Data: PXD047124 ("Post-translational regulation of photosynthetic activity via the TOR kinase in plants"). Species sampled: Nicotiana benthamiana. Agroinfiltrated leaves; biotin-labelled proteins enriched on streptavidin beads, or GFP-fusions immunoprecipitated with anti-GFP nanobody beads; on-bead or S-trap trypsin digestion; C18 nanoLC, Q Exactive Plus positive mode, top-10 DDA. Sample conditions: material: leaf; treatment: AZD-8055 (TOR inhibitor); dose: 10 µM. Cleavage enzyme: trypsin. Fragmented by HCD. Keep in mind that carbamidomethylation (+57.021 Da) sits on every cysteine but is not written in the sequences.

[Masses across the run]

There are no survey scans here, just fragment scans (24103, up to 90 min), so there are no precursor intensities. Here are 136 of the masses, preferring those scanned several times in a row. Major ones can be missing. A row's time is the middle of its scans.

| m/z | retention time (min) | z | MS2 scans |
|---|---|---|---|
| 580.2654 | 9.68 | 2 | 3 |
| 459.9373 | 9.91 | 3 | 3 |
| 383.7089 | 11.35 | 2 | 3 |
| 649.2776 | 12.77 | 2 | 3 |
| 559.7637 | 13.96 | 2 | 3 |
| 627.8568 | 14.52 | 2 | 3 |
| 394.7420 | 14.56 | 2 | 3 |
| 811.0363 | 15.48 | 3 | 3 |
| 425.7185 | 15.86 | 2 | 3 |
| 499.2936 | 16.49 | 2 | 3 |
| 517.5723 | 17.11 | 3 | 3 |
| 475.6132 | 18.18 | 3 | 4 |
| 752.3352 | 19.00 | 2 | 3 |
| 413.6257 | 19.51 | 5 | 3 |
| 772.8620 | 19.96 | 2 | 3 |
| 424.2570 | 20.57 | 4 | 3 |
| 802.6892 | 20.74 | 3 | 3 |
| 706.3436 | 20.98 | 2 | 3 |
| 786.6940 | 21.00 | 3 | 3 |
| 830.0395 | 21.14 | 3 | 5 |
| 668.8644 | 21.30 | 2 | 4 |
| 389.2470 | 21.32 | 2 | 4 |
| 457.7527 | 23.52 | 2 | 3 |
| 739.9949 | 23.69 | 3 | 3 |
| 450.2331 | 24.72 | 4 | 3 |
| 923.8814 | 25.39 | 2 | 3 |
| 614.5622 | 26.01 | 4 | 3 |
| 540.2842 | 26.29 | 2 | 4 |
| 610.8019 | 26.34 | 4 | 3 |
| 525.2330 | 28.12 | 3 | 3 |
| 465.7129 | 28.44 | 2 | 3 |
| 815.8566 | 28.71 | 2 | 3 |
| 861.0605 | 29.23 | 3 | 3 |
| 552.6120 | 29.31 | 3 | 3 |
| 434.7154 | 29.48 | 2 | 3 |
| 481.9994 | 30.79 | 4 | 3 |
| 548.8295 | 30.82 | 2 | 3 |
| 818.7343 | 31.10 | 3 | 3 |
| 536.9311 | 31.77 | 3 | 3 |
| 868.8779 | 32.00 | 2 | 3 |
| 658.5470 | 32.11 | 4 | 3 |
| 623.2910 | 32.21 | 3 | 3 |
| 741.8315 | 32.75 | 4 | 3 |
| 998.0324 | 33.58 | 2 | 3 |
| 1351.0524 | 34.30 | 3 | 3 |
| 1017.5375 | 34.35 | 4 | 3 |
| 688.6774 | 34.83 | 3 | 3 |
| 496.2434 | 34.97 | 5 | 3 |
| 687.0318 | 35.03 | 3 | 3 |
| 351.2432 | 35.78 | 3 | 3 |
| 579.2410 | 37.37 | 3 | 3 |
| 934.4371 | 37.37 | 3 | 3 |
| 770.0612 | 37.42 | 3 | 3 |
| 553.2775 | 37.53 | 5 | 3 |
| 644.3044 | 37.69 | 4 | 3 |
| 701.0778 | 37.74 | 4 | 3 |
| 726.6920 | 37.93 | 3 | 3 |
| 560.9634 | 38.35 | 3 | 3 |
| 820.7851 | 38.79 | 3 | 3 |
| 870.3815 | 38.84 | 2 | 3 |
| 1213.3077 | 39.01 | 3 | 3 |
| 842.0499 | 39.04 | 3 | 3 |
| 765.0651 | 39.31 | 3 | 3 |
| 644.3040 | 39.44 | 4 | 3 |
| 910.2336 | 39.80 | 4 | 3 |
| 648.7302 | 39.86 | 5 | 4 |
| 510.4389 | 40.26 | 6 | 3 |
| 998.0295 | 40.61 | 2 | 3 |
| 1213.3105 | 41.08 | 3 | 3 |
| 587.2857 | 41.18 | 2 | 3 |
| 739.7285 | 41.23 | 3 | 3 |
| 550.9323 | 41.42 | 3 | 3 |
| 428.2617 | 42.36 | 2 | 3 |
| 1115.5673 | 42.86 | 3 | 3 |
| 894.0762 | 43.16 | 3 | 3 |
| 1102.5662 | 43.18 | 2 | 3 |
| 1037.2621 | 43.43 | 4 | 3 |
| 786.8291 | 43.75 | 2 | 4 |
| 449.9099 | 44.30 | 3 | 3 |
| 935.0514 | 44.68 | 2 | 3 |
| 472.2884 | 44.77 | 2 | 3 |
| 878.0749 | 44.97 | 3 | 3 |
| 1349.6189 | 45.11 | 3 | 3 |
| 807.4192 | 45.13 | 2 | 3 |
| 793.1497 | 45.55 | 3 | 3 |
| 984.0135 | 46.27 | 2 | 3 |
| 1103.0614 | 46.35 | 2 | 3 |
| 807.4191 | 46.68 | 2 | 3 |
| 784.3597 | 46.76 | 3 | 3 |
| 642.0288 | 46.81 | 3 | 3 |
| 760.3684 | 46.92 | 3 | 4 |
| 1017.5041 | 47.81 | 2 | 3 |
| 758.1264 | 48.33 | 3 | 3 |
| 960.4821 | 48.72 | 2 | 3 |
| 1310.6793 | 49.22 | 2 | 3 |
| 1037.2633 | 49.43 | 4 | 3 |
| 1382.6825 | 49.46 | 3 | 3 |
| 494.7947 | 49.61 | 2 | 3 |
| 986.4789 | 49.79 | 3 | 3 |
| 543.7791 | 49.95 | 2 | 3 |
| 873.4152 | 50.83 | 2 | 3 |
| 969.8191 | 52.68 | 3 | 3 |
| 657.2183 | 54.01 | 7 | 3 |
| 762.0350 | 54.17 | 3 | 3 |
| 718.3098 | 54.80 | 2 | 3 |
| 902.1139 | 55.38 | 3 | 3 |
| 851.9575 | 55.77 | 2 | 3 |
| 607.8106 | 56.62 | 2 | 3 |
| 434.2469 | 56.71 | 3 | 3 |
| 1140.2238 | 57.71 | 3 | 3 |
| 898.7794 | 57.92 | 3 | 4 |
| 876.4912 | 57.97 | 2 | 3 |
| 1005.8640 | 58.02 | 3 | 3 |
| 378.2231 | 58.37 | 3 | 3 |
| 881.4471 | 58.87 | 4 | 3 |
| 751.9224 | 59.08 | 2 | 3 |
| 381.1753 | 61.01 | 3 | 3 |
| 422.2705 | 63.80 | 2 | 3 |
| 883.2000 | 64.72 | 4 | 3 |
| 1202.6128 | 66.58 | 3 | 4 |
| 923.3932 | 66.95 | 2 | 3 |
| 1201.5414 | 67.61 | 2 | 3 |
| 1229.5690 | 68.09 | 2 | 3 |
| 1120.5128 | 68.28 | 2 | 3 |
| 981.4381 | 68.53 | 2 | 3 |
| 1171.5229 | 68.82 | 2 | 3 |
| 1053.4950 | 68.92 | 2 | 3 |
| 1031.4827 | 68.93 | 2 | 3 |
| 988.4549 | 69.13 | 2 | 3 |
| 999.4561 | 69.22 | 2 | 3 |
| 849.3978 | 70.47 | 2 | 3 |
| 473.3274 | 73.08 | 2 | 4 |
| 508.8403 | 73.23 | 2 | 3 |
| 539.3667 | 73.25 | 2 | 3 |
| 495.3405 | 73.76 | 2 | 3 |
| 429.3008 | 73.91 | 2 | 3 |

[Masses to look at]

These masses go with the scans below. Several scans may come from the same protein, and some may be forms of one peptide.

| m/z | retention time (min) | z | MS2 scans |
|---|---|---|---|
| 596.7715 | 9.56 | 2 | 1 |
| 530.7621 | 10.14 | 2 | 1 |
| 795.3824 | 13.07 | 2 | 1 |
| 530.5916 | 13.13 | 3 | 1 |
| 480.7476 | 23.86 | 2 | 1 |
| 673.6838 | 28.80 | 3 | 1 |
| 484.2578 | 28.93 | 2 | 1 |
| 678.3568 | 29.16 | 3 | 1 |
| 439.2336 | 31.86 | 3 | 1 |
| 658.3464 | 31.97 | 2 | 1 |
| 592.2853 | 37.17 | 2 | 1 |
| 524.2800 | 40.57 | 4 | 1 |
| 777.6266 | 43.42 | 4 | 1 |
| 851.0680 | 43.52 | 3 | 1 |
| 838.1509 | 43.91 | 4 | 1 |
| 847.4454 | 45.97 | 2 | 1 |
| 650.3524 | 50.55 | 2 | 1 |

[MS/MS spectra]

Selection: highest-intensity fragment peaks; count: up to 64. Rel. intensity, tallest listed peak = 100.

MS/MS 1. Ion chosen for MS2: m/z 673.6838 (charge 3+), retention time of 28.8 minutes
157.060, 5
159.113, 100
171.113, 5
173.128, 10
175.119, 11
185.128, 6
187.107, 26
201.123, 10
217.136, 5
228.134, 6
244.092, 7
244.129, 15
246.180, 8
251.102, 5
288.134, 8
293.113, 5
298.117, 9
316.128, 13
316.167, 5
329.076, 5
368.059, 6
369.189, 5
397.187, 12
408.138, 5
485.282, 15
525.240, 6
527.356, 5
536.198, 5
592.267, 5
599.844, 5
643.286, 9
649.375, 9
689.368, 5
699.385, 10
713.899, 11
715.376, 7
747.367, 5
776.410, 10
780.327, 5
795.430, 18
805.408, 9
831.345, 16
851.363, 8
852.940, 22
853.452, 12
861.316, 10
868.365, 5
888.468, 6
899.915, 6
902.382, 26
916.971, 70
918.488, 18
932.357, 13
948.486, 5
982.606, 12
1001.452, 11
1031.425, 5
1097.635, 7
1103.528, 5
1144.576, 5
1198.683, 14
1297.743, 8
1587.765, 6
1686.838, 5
Likeliest peptide: SVGADYEVTDGERLPLAVK
Estimated probability: 0.99
From: a variant or close relative of Coatomer subunit beta'-1 (LOC107788062, A0AC58SQQ8, Nicotiana tabacum)
Annotation:
  159.113 y3^2+
  171.113 AV internal
  173.128 VT-CO internal
  185.128 LA internal
  187.107 b2
  201.123 VT internal
  228.134 VGA internal
  244.092 GAD internal
  244.129 b3
  246.180 y2
  293.113 YE internal
  408.138 DYE internal
  527.356 y5
  599.844 y11^2+
  649.375 y12^2+
  713.899 y13^2+
  795.430 y14^2+
  852.940 y15^2+
  888.468 y16^2+
  916.971 y17^2+
  982.606 y9
  1097.635 y10
  1198.683 y11
  1297.743 y12

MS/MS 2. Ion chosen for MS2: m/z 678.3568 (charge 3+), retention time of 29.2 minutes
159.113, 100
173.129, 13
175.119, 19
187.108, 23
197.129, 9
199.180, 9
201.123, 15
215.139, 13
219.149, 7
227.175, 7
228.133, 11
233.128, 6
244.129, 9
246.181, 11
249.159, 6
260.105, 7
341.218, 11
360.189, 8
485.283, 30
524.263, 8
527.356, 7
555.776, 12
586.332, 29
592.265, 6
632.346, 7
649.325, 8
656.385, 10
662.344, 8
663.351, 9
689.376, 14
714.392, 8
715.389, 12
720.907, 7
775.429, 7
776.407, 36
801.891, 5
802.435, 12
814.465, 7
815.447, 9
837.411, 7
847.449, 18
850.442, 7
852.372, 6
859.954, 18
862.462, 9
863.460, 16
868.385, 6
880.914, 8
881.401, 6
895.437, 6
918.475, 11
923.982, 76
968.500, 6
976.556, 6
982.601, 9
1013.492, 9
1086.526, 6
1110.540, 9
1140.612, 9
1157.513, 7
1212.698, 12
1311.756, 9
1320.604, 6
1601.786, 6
Likeliest peptide: SVGADYEVTEGERLPLAVK
Estimated probability: 0.99
From: a variant or close relative of Coatomer subunit beta'-1 (LOC107788062, A0AC58SQQ8, Nicotiana tabacum)
Annotation:
  159.113 y3^2+
  187.108 b2
  228.133 VGA internal
  244.129 b3
  246.181 y2
  527.356 y5
  656.385 y12^2+
  720.907 y13^2+
  802.435 y14^2+
  859.954 y15^2+
  923.982 y17^2+
  982.601 y9
  1212.698 y11
  1311.756 y12

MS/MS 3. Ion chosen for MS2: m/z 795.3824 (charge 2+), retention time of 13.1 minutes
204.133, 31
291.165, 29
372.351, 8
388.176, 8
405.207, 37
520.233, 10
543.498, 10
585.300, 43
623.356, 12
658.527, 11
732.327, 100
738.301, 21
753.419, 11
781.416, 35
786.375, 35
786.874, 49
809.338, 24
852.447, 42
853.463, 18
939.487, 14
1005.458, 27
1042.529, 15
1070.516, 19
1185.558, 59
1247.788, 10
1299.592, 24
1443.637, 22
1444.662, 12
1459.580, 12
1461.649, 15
Likeliest peptide: IGREEPVASMDNSGK
Estimated probability: 0.99
From: a variant or close relative of Coatomer subunit beta'-1 (LOC107788062, A0AC58SQQ8, Nicotiana tabacum)
Annotation:
  204.133 y2
  291.165 y3
  388.176 y4-NH3
  405.207 y4
  520.233 y5
  585.300 b5
  738.301 y7
  753.419 a7
  781.416 b7
  786.375 precursor-H2O^2+
  786.874 precursor-NH3^2+
  809.338 y8
  852.447 b8
  939.487 b9
  1005.458 y10
  1042.529 a10
  1070.516 b10
  1185.558 b11
  1299.592 b12
  1443.637 b14

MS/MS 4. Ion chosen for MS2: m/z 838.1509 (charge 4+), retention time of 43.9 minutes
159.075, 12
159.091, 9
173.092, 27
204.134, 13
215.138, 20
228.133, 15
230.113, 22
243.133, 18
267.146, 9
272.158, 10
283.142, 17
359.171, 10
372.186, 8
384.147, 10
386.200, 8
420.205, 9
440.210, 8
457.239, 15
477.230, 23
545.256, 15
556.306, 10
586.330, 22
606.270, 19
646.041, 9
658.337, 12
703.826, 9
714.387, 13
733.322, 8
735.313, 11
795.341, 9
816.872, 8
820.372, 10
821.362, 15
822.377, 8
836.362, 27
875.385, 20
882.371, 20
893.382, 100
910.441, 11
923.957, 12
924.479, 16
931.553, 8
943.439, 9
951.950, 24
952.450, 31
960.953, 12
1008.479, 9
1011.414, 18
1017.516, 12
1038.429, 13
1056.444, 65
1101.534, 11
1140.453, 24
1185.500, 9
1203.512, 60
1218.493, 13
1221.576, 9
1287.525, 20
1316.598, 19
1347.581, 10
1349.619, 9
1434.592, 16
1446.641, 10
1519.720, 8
Likeliest peptide: SALNAVDDGHAGLQGLGGDATLLFYGTEEGSEGK
Estimated probability: 0.99
From: 1,4-dihydroxy-2-naphthoyl-CoA synthase (LOC104210817, A0A1U7UZC5, Nicotiana sylvestris)
Annotation:
  159.075 b2
  173.092 AT internal
  204.134 y2
  215.138 TL internal
  228.133 LN internal
  230.113 y5-H2O^2+
  272.158 b3
  386.200 b4
  420.205 y4
  440.210 b5-NH3
  457.239 b5
  477.230 y5
  556.306 b6
  606.270 y6
  703.826 b15^2+
  735.313 y7
  836.362 y8
  893.382 y9
  910.441 b20^2+
  951.950 b21-H2O^2+
  952.450 b21-NH3^2+
  960.953 b21^2+
  1008.479 b22-H2O^2+
  1038.429 y10-H2O
  1056.444 y10
  1185.500 y11-H2O
  1203.512 y11
  1221.576 b13
  1316.598 y12
  1349.619 b14

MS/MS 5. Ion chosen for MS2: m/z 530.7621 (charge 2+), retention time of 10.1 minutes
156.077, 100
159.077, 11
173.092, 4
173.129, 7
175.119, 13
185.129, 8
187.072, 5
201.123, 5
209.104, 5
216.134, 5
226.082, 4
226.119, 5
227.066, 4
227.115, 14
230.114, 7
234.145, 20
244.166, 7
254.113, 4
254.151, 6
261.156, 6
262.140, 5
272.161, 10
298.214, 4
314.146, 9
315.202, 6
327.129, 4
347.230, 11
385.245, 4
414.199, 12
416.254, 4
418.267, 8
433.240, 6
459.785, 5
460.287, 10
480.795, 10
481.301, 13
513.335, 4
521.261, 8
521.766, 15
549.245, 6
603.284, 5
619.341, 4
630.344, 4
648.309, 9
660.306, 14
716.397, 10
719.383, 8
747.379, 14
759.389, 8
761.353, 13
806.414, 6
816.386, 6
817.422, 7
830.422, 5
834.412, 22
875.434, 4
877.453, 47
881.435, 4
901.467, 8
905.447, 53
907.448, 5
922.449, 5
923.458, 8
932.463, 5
Likeliest peptide: YNRDVVSAH
Estimated probability: 0.98
From: Coatomer subunit beta'-1 (LOC107788062, A0AC58SQQ8, Nicotiana tabacum)
Annotation:
  156.077 y1
  209.104 y2-H2O
  227.115 y2
  314.146 y3
  549.245 b4
  648.309 b5
  719.383 a6
  747.379 b6
  806.414 a7
  834.412 b7
  877.453 a8
  905.447 b8

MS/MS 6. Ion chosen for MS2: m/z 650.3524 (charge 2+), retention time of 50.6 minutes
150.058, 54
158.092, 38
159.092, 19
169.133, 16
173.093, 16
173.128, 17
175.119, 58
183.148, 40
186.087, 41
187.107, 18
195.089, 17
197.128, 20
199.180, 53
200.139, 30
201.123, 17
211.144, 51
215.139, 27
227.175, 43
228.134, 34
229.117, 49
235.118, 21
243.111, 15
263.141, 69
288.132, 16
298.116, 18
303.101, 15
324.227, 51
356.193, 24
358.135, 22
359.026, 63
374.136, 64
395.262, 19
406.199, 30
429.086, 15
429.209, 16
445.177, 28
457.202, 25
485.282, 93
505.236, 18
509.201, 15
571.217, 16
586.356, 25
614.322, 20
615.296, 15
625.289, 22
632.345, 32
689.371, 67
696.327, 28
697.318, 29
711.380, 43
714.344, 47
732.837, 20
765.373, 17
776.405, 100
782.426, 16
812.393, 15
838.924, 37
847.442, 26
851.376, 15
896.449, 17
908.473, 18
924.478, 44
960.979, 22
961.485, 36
Likeliest peptide: NADGVSVAPLLLM
Estimated probability: 0.99
From: Caffeic acid 3-O-methyltransferase (LOC104210365, A0A1U7UN20, Nicotiana sylvestris)
Annotation:
  150.058 y1
  158.092 a2
  186.087 b2
  263.141 y2
  324.227 PLL internal
  358.135 b4
  395.262 APLL internal
  429.209 a5
  457.202 b5
  586.356 y5
  625.289 b7-H2O
  696.327 b8-H2O
  697.318 b8-NH3
  714.344 b8
  924.478 b10

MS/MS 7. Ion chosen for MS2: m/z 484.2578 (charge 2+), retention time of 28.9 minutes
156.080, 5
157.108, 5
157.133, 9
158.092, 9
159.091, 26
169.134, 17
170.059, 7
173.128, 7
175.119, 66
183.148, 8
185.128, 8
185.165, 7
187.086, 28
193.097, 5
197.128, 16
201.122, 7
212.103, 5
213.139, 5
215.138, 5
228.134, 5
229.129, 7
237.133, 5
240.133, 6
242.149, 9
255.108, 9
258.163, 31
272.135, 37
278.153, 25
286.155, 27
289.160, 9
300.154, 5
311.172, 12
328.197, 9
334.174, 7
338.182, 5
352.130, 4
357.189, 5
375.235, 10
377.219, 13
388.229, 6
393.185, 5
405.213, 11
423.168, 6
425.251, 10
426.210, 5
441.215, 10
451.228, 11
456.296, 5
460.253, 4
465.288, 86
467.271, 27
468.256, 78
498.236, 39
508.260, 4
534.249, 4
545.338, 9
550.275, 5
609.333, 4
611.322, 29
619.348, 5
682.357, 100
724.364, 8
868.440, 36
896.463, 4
Likeliest peptide: VWAIGYMK
Estimated probability: 0.99
From: Coatomer subunit beta'-1 (LOC107788062, A0AC58SQQ8, Nicotiana tabacum)
Annotation:
  159.091 immonium W
  242.149 AIG internal
  278.153 y2
  286.155 b2
  334.174 IGY internal
  352.130 GYM internal
  357.189 b3
  405.213 AIGY internal
  426.210 y7-NH3^2+
  441.215 y3
  498.236 y4
  611.322 y5
  682.357 y6
  868.440 y7

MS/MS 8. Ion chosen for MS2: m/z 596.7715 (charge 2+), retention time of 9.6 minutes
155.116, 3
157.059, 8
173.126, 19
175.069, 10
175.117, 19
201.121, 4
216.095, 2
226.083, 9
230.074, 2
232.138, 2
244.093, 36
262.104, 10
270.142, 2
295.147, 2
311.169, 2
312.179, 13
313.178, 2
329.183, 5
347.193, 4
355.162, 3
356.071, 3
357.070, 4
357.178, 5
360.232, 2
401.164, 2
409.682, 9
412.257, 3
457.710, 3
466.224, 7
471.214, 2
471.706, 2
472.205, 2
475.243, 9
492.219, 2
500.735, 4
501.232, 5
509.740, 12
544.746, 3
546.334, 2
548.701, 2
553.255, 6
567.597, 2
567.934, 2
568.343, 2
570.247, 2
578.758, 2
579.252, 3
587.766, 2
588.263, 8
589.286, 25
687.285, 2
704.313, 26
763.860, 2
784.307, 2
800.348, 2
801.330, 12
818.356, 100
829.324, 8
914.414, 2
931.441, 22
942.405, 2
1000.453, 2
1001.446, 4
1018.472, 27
Likeliest peptide: SSSINDNYHR
Estimated probability: 0.99
From: 1,4-dihydroxy-2-naphthoyl-CoA synthase (LOC104210817, A0A1U7UZC5, Nicotiana sylvestris)
Annotation:
  157.059 b2-H2O
  175.069 b2
  175.117 y1
  244.093 b3-H2O
  262.104 b3
  312.179 y2
  357.178 b4-H2O
  401.164 y6-NH3^2+
  409.682 y6^2+
  457.710 y7-NH3^2+
  466.224 y7^2+
  472.205 b5-NH3
  475.243 y3
  500.735 y8-H2O^2+
  501.232 y8-NH3^2+
  509.740 y8^2+
  544.746 y9-NH3^2+
  553.255 y9^2+
  587.766 precursor-H2O^2+
  588.263 precursor-NH3^2+
  589.286 y4
  687.285 y5-NH3
  704.313 y5
  800.348 y6-H2O
  801.330 y6-NH3
  818.356 y6
  914.414 y7-NH3
  931.441 y7
  1000.453 y8-H2O
  1001.446 y8-NH3
  1018.472 y8

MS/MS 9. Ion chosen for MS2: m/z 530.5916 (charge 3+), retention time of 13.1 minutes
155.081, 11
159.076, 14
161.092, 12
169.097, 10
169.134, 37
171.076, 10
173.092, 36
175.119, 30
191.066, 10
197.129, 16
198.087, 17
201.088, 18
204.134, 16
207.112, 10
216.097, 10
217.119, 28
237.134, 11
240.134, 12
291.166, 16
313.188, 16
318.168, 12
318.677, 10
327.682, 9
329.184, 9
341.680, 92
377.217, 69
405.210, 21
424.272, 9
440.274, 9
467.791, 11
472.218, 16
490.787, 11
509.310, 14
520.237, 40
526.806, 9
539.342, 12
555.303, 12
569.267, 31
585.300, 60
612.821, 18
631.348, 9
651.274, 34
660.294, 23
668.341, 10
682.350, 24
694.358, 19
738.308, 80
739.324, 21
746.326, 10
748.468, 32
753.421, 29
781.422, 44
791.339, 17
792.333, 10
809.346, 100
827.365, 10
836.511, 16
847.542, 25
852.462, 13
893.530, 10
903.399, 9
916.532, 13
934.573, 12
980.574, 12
The same neutral mass as scan 3, at another charge and at about the same time. Shared peaks include scan 3's b7, b8, y2, y3, y4, y5, y7 and y8.
Likeliest peptide: IGREEPVASMDNSGK
Estimated probability: 0.99
From: a variant or close relative of Coatomer subunit beta'-1 (LOC107788062, A0AC58SQQ8, Nicotiana tabacum)
Annotation:
  159.076 AS internal
  169.134 PV-CO internal
  197.129 PV internal
  204.134 y2
  291.166 y3
  341.680 b6^2+
  405.210 y4
  472.218 GREE internal
  520.237 y5
  585.300 b5
  651.274 y6
  682.350 b6
  738.308 y7
  753.421 a7
  781.422 b7
  791.339 y8-H2O
  809.346 y8
  852.462 b8

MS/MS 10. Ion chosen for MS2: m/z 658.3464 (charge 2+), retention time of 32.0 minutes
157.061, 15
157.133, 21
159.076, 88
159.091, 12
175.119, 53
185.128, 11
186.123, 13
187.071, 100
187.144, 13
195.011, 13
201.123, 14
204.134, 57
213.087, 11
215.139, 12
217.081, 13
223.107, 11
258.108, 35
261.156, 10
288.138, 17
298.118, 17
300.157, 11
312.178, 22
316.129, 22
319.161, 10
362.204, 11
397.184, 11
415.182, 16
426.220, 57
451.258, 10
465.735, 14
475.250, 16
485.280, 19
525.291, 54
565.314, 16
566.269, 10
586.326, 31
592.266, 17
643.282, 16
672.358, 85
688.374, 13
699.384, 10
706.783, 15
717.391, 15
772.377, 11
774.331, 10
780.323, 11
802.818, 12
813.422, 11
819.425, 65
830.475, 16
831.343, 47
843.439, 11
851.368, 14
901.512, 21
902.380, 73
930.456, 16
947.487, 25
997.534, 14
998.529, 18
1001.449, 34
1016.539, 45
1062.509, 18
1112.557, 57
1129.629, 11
Likeliest peptide: DALDAIRELDGK
Estimated probability: 0.99
From: a variant or close relative of Serine/arginine-rich splicing factor RSZ22A isoform X1 (LOC104229117, A0A1U7WZE9, Nicotiana sylvestris)
Annotation:
  159.076 a2
  186.123 y2-H2O
  187.071 b2
  204.134 y2
  300.157 b3
  319.161 y3
  415.182 b4
  451.258 y8^2+
  565.314 y10^2+
  699.384 y6-H2O
  717.391 y6
  830.475 y7
  901.512 y8
  997.534 b9
  998.529 y9-H2O
  1016.539 y9
  1112.557 b10
  1129.629 y10

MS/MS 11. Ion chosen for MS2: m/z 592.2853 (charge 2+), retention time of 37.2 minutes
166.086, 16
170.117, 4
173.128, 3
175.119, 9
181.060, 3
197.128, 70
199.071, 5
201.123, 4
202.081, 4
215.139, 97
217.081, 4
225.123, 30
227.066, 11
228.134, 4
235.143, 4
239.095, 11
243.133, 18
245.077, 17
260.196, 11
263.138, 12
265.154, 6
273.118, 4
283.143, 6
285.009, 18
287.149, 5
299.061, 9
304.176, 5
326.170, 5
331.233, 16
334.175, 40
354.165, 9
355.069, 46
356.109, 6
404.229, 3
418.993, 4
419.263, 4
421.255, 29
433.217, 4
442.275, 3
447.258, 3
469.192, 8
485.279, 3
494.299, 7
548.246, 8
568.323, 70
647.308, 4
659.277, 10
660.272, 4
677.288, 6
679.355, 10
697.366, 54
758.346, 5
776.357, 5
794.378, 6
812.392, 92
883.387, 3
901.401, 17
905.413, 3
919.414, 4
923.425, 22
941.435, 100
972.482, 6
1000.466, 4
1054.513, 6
Likeliest peptide: ELEDEFRVF
Estimated probability: 0.99
From: Serine/arginine-rich splicing factor RSZ22A isoform X1 (LOC104229117, A0A1U7WZE9, Nicotiana sylvestris)
Annotation:
  166.086 y1
  215.139 a2
  217.081 ED-CO internal
  225.123 b2-H2O
  227.066 ED-H2O internal
  243.133 b2
  245.077 ED internal
  265.154 y2
  304.176 FR internal
  354.165 b3-H2O
  404.229 y3-NH3
  421.255 y3
  433.217 EFR internal
  469.192 b4-H2O
  548.246 DEFR internal
  568.323 y4
  679.355 y5-H2O
  697.366 y5
  794.378 y6-H2O
  812.392 y6
  901.401 b7-H2O
  919.414 b7
  923.425 y7-H2O
  941.435 y7
  1000.466 b8-H2O
  1054.513 y8

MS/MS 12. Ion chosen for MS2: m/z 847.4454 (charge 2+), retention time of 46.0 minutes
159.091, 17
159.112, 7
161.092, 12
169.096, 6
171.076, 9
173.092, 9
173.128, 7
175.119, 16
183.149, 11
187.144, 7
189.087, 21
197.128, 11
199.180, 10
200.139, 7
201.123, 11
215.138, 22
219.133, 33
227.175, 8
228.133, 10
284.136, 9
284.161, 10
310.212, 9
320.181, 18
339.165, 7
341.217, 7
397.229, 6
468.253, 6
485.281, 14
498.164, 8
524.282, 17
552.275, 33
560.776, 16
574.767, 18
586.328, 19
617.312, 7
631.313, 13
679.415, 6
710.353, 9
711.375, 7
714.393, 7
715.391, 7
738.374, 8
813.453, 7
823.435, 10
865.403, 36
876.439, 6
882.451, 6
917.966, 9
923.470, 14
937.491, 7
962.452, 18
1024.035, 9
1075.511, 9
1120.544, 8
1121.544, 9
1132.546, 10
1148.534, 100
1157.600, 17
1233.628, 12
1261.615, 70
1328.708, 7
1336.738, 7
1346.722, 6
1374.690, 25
Likeliest peptide: SVDLHPSEPWILTSL
Estimated probability: 0.99
From: Coatomer subunit beta'-1 (LOC107788062, A0AC58SQQ8, Nicotiana tabacum)
Annotation:
  159.091 immonium W
  159.112 a2
  161.092 TS-CO internal
  169.096 b2-H2O
  171.076 TS-H2O internal
  187.144 LT-CO internal
  189.087 TS internal
  197.128 LT-H2O internal
  199.180 IL-CO internal
  201.123 y2-H2O
  215.138 LT internal
  219.133 y2
  227.175 IL internal
  284.136 PW internal
  320.181 y3
  524.282 a5
  552.275 b5
  574.767 b10^2+
  631.313 b11^2+
  738.374 b13^2+
  865.403 b8
  962.452 b9
  1148.534 b10
  1261.615 b11
  1374.690 b12

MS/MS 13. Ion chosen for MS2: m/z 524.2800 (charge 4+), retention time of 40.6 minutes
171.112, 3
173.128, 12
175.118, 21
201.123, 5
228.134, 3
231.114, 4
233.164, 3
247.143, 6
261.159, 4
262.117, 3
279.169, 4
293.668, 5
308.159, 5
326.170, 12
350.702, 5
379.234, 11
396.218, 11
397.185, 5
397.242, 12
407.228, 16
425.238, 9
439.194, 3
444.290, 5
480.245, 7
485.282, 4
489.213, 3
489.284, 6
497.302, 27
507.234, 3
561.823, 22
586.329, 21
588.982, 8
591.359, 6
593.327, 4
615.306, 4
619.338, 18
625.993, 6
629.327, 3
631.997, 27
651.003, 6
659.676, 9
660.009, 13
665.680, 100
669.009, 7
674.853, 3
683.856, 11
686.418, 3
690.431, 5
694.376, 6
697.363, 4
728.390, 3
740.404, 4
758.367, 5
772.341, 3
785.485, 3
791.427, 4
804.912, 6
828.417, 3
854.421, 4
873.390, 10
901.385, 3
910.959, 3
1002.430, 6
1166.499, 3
Likeliest peptide: VTERELEDEFRVFGVIR
Estimated probability: 0.99
From: Serine/arginine-rich splicing factor RSZ22A isoform X1 (LOC104229117, A0A1U7WZE9, Nicotiana sylvestris)
Annotation:
  173.128 a2
  175.118 y1
  201.123 b2
  247.143 VF internal
  308.159 b5^2+
  444.290 y4
  497.302 y8^2+
  561.823 y9^2+
  588.982 y14^3+
  591.359 y5
  615.306 b5
  619.338 y10^2+
  631.997 y15^3+
  665.680 y16^3+
  674.853 y11-H2O^2+
  683.856 y11^2+
  690.431 y6
  728.390 b6
  740.404 y12^2+
  804.912 y13^2+
  854.421 b14^2+

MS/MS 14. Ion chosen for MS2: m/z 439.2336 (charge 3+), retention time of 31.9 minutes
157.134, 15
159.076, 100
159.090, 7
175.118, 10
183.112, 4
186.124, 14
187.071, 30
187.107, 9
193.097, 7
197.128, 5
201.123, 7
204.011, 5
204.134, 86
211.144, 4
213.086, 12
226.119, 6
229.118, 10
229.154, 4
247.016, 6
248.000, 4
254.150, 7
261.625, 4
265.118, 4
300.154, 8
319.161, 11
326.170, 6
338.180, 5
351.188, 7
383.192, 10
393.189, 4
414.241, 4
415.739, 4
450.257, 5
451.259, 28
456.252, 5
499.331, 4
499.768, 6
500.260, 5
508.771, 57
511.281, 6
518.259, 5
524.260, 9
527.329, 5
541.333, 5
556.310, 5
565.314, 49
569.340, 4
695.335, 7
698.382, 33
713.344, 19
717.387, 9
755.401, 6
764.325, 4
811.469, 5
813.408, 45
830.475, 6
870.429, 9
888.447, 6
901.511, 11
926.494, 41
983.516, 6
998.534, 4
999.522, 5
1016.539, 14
The same neutral mass as scan 10, in a different charge state and at about the same time. Shared peaks include that scan's y2, y3, y6, y7, y8, y8^2+, y9 and y10^2+.
Likeliest peptide: DALDAIRELDGK
Estimated probability: 0.99
From: a variant or close relative of Serine/arginine-rich splicing factor RSZ22A isoform X1 (LOC104229117, A0A1U7WZE9, Nicotiana sylvestris)
Annotation:
  159.076 a2
  186.124 y2-H2O
  187.071 b2
  187.107 y2-NH3
  201.123 LD-CO internal
  204.134 y2
  229.118 LD internal
  300.154 b3
  319.161 y3
  415.739 y7^2+
  451.259 y8^2+
  456.252 DAIR internal
  499.768 y9-H2O^2+
  500.260 y9-NH3^2+
  508.771 y9^2+
  556.310 y10-H2O^2+
  565.314 y10^2+
  717.387 y6
  755.401 b7
  830.475 y7
  901.511 y8
  998.534 y9-H2O
  1016.539 y9

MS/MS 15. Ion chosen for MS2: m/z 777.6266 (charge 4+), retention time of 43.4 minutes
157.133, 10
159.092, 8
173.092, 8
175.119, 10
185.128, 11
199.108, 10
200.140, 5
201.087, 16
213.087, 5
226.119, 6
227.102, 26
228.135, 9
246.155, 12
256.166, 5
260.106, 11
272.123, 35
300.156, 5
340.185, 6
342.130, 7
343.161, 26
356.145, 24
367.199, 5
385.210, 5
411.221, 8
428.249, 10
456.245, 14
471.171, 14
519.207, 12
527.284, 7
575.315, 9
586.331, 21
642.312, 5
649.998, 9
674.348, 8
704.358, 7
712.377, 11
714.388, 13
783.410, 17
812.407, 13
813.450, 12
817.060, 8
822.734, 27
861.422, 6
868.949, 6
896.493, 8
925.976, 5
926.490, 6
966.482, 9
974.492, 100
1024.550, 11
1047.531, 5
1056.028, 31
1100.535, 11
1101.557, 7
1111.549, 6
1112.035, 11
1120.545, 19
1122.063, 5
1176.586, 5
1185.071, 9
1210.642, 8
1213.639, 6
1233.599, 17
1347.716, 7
Likeliest peptide: AAEALADPEEYPNLFEHWQIAHSVE[Methyl]AR
Estimated probability: 0.85
From: Coatomer subunit beta'-1 (LOC107788062, A0AC58SQQ8, Nicotiana tabacum)
Annotation:
  157.133 AL-CO internal
  159.092 immonium W
  173.092 AE-CO internal
  175.119 y1
  185.128 AL internal
  199.108 PE-CO internal
  200.140 NL-CO internal
  201.087 AE internal
  213.087 DP internal
  227.102 PE internal
  228.135 NL internal
  246.155 y2
  256.166 ALA internal
  272.123 b3
  300.156 LAD internal
  342.130 DPE internal
  343.161 b4
  356.145 PEE internal
  385.210 AEAL internal
  428.249 a5
  456.245 b5
  471.171 DPEE internal
  519.207 PEEY internal
  527.284 b6
  575.315 y5
  642.312 b7
  649.998 y16^3+
  674.348 y11^2+
  704.358 y17^3+
  712.377 y6
  783.410 y7
  812.407 y13^2+
  822.734 y20^3+
  868.949 y14^2+
  896.493 y8
  925.976 y15^2+
  974.492 y16^2+
  1024.550 y9
  1047.531 y17-NH3^2+
  1056.028 y17^2+
  1111.549 y18-H2O^2+
  1112.035 y18-NH3^2+
  1120.545 y18^2+
  1185.071 y19^2+
  1210.642 y10
  1233.599 y20^2+

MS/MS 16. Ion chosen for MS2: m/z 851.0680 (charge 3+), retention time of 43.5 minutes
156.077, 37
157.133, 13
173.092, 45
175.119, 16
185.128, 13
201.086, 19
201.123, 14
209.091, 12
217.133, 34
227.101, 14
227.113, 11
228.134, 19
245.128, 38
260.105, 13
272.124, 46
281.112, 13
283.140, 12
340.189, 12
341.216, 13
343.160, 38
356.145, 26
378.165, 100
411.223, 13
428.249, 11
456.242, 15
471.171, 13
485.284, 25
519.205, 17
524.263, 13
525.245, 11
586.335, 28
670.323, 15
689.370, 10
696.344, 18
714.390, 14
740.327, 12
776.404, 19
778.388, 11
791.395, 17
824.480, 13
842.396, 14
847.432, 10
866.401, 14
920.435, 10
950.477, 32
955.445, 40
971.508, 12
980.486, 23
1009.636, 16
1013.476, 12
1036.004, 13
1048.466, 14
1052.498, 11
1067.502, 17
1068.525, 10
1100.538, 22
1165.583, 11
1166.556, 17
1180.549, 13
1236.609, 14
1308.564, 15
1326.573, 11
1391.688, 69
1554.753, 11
Against scan 15, this peptide measures about 556.30 Da lighter. The peaks in common include that scan's b3, b4 and b5. Shifted by that mass, divided by the ion's charge: that scan's y6 to 156.077 (y1 here), y7 to 227.113 (y2 here), y16^2+ to 696.344 (y11^2+ here), y18^2+ to 842.396 (y13^2+ here), y20^2+ to 955.445 (y15^2+ here).
Likeliest peptide: AAEALADPEEYPNLFEHWQIAH
Estimated probability: 0.99
From: Coatomer subunit beta'-1 (LOC107788062, A0AC58SQQ8, Nicotiana tabacum)
Annotation:
  156.077 y1
  227.113 y2
  272.124 b3
  343.160 b4
  356.145 PEE internal
  428.249 a5
  456.242 b5
  471.171 DPEE internal
  519.205 PEEY internal
  525.245 y8-H2O^2+
  696.344 y11^2+
  791.395 y6
  842.396 y13^2+
  920.435 y7
  955.445 y15^2+
  1048.466 y17^2+
  1067.502 y8
  1391.688 y11
  1554.753 y12

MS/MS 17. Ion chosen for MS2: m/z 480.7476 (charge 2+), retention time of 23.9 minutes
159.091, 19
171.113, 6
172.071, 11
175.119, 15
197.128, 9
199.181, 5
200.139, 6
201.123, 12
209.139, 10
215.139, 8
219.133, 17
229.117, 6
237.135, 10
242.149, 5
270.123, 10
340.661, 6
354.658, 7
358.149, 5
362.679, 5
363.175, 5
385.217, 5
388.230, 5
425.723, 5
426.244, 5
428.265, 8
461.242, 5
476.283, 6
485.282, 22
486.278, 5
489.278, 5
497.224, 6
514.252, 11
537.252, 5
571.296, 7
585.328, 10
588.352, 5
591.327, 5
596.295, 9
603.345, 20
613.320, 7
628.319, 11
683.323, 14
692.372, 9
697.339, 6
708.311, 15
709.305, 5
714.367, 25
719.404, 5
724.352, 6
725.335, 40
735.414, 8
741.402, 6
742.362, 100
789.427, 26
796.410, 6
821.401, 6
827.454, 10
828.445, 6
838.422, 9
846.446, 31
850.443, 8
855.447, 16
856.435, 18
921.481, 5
Likeliest peptide: NGWRVELS
Estimated probability: 0.99
From: Serine/arginine-rich splicing factor RSZ22A isoform X1 (LOC104229117, A0A1U7WZE9, Nicotiana sylvestris)
Annotation:
  159.091 immonium W
  172.071 b2
  201.123 y2-H2O
  219.133 y2
  229.117 VE internal
  358.149 b3
  362.679 b6-H2O^2+
  363.175 b6-NH3^2+
  385.217 RVE internal
  497.224 b4-NH3
  514.252 b4
  571.296 WRVE internal
  585.328 a5
  596.295 b5-NH3
  603.345 y5
  613.320 b5
  714.367 a6
  724.352 b6-H2O
  725.335 b6-NH3
  742.362 b6
  789.427 y6
  827.454 a7
  838.422 b7-NH3
  846.446 y7
  855.447 b7

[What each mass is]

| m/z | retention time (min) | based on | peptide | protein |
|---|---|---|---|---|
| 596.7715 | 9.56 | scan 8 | SSSINDNYHR | 1,4-dihydroxy-2-naphthoyl-CoA synthase (A0A1U7UZC5) |
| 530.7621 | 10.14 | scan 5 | YNRDVVSAH | Coatomer subunit beta'-1 (A0AC58SQQ8) |
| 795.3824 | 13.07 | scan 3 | IGREEPVASMDNSGK | a variant or close relative of Coatomer subunit beta'-1 (A0AC58SQQ8) |
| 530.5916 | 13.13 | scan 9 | IGREEPVASMDNSGK | a variant or close relative of Coatomer subunit beta'-1 (A0AC58SQQ8) |
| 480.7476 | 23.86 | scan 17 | NGWRVELS | Serine/arginine-rich splicing factor RSZ22A isoform X1 (A0A1U7WZE9) |
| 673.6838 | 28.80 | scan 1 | SVGADYEVTDGERLPLAVK | a variant or close relative of Coatomer subunit beta'-1 (A0AC58SQQ8) |
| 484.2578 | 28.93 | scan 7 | VWAIGYMK | Coatomer subunit beta'-1 (A0AC58SQQ8) |
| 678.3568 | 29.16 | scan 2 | SVGADYEVTEGERLPLAVK | a variant or close relative of Coatomer subunit beta'-1 (A0AC58SQQ8) |
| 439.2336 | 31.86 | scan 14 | DALDAIRELDGK | a variant or close relative of Serine/arginine-rich splicing factor RSZ22A isoform X1 (A0A1U7WZE9) |
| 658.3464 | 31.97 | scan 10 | DALDAIRELDGK | a variant or close relative of Serine/arginine-rich splicing factor RSZ22A isoform X1 (A0A1U7WZE9) |
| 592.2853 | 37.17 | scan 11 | ELEDEFRVF | Serine/arginine-rich splicing factor RSZ22A isoform X1 (A0A1U7WZE9) |
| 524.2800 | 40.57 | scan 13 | VTERELEDEFRVFGVIR | Serine/arginine-rich splicing factor RSZ22A isoform X1 (A0A1U7WZE9) |
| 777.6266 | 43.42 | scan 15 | AAEALADPEEYPNLFEHWQIAHSVE[Methyl]AR | Coatomer subunit beta'-1 (A0AC58SQQ8) |
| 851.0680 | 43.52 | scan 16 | AAEALADPEEYPNLFEHWQIAH | Coatomer subunit beta'-1 (A0AC58SQQ8) |
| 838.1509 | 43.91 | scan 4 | SALNAVDDGHAGLQGLGGDATLLFYGTEEGSEGK | 1,4-dihydroxy-2-naphthoyl-CoA synthase (A0A1U7UZC5) |
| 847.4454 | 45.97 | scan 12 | SVDLHPSEPWILTSL | Coatomer subunit beta'-1 (A0AC58SQQ8) |
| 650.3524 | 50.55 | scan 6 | NADGVSVAPLLLM | Caffeic acid 3-O-methyltransferase (A0A1U7UN20) |

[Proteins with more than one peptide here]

- Scans 1, 2, 3, 5, 7, 9, 12, 15 and 16: 8 peptides of Coatomer subunit beta'-1 (LOC107788062, A0AC58SQQ8, Nicotiana tabacum) or of its close relatives.
- Scans 4 and 8: 2 peptides of 1,4-dihydroxy-2-naphthoyl-CoA synthase (LOC104210817, A0A1U7UZC5, Nicotiana sylvestris). These scans cover residues 38-47 and 283-316 of its 334 residues.
- Scans 10, 11, 13, 14 and 17: 4 peptides of Serine/arginine-rich splicing factor RSZ22A isoform X1 (LOC104229117, A0A1U7WZE9, Nicotiana sylvestris) or of its close relatives.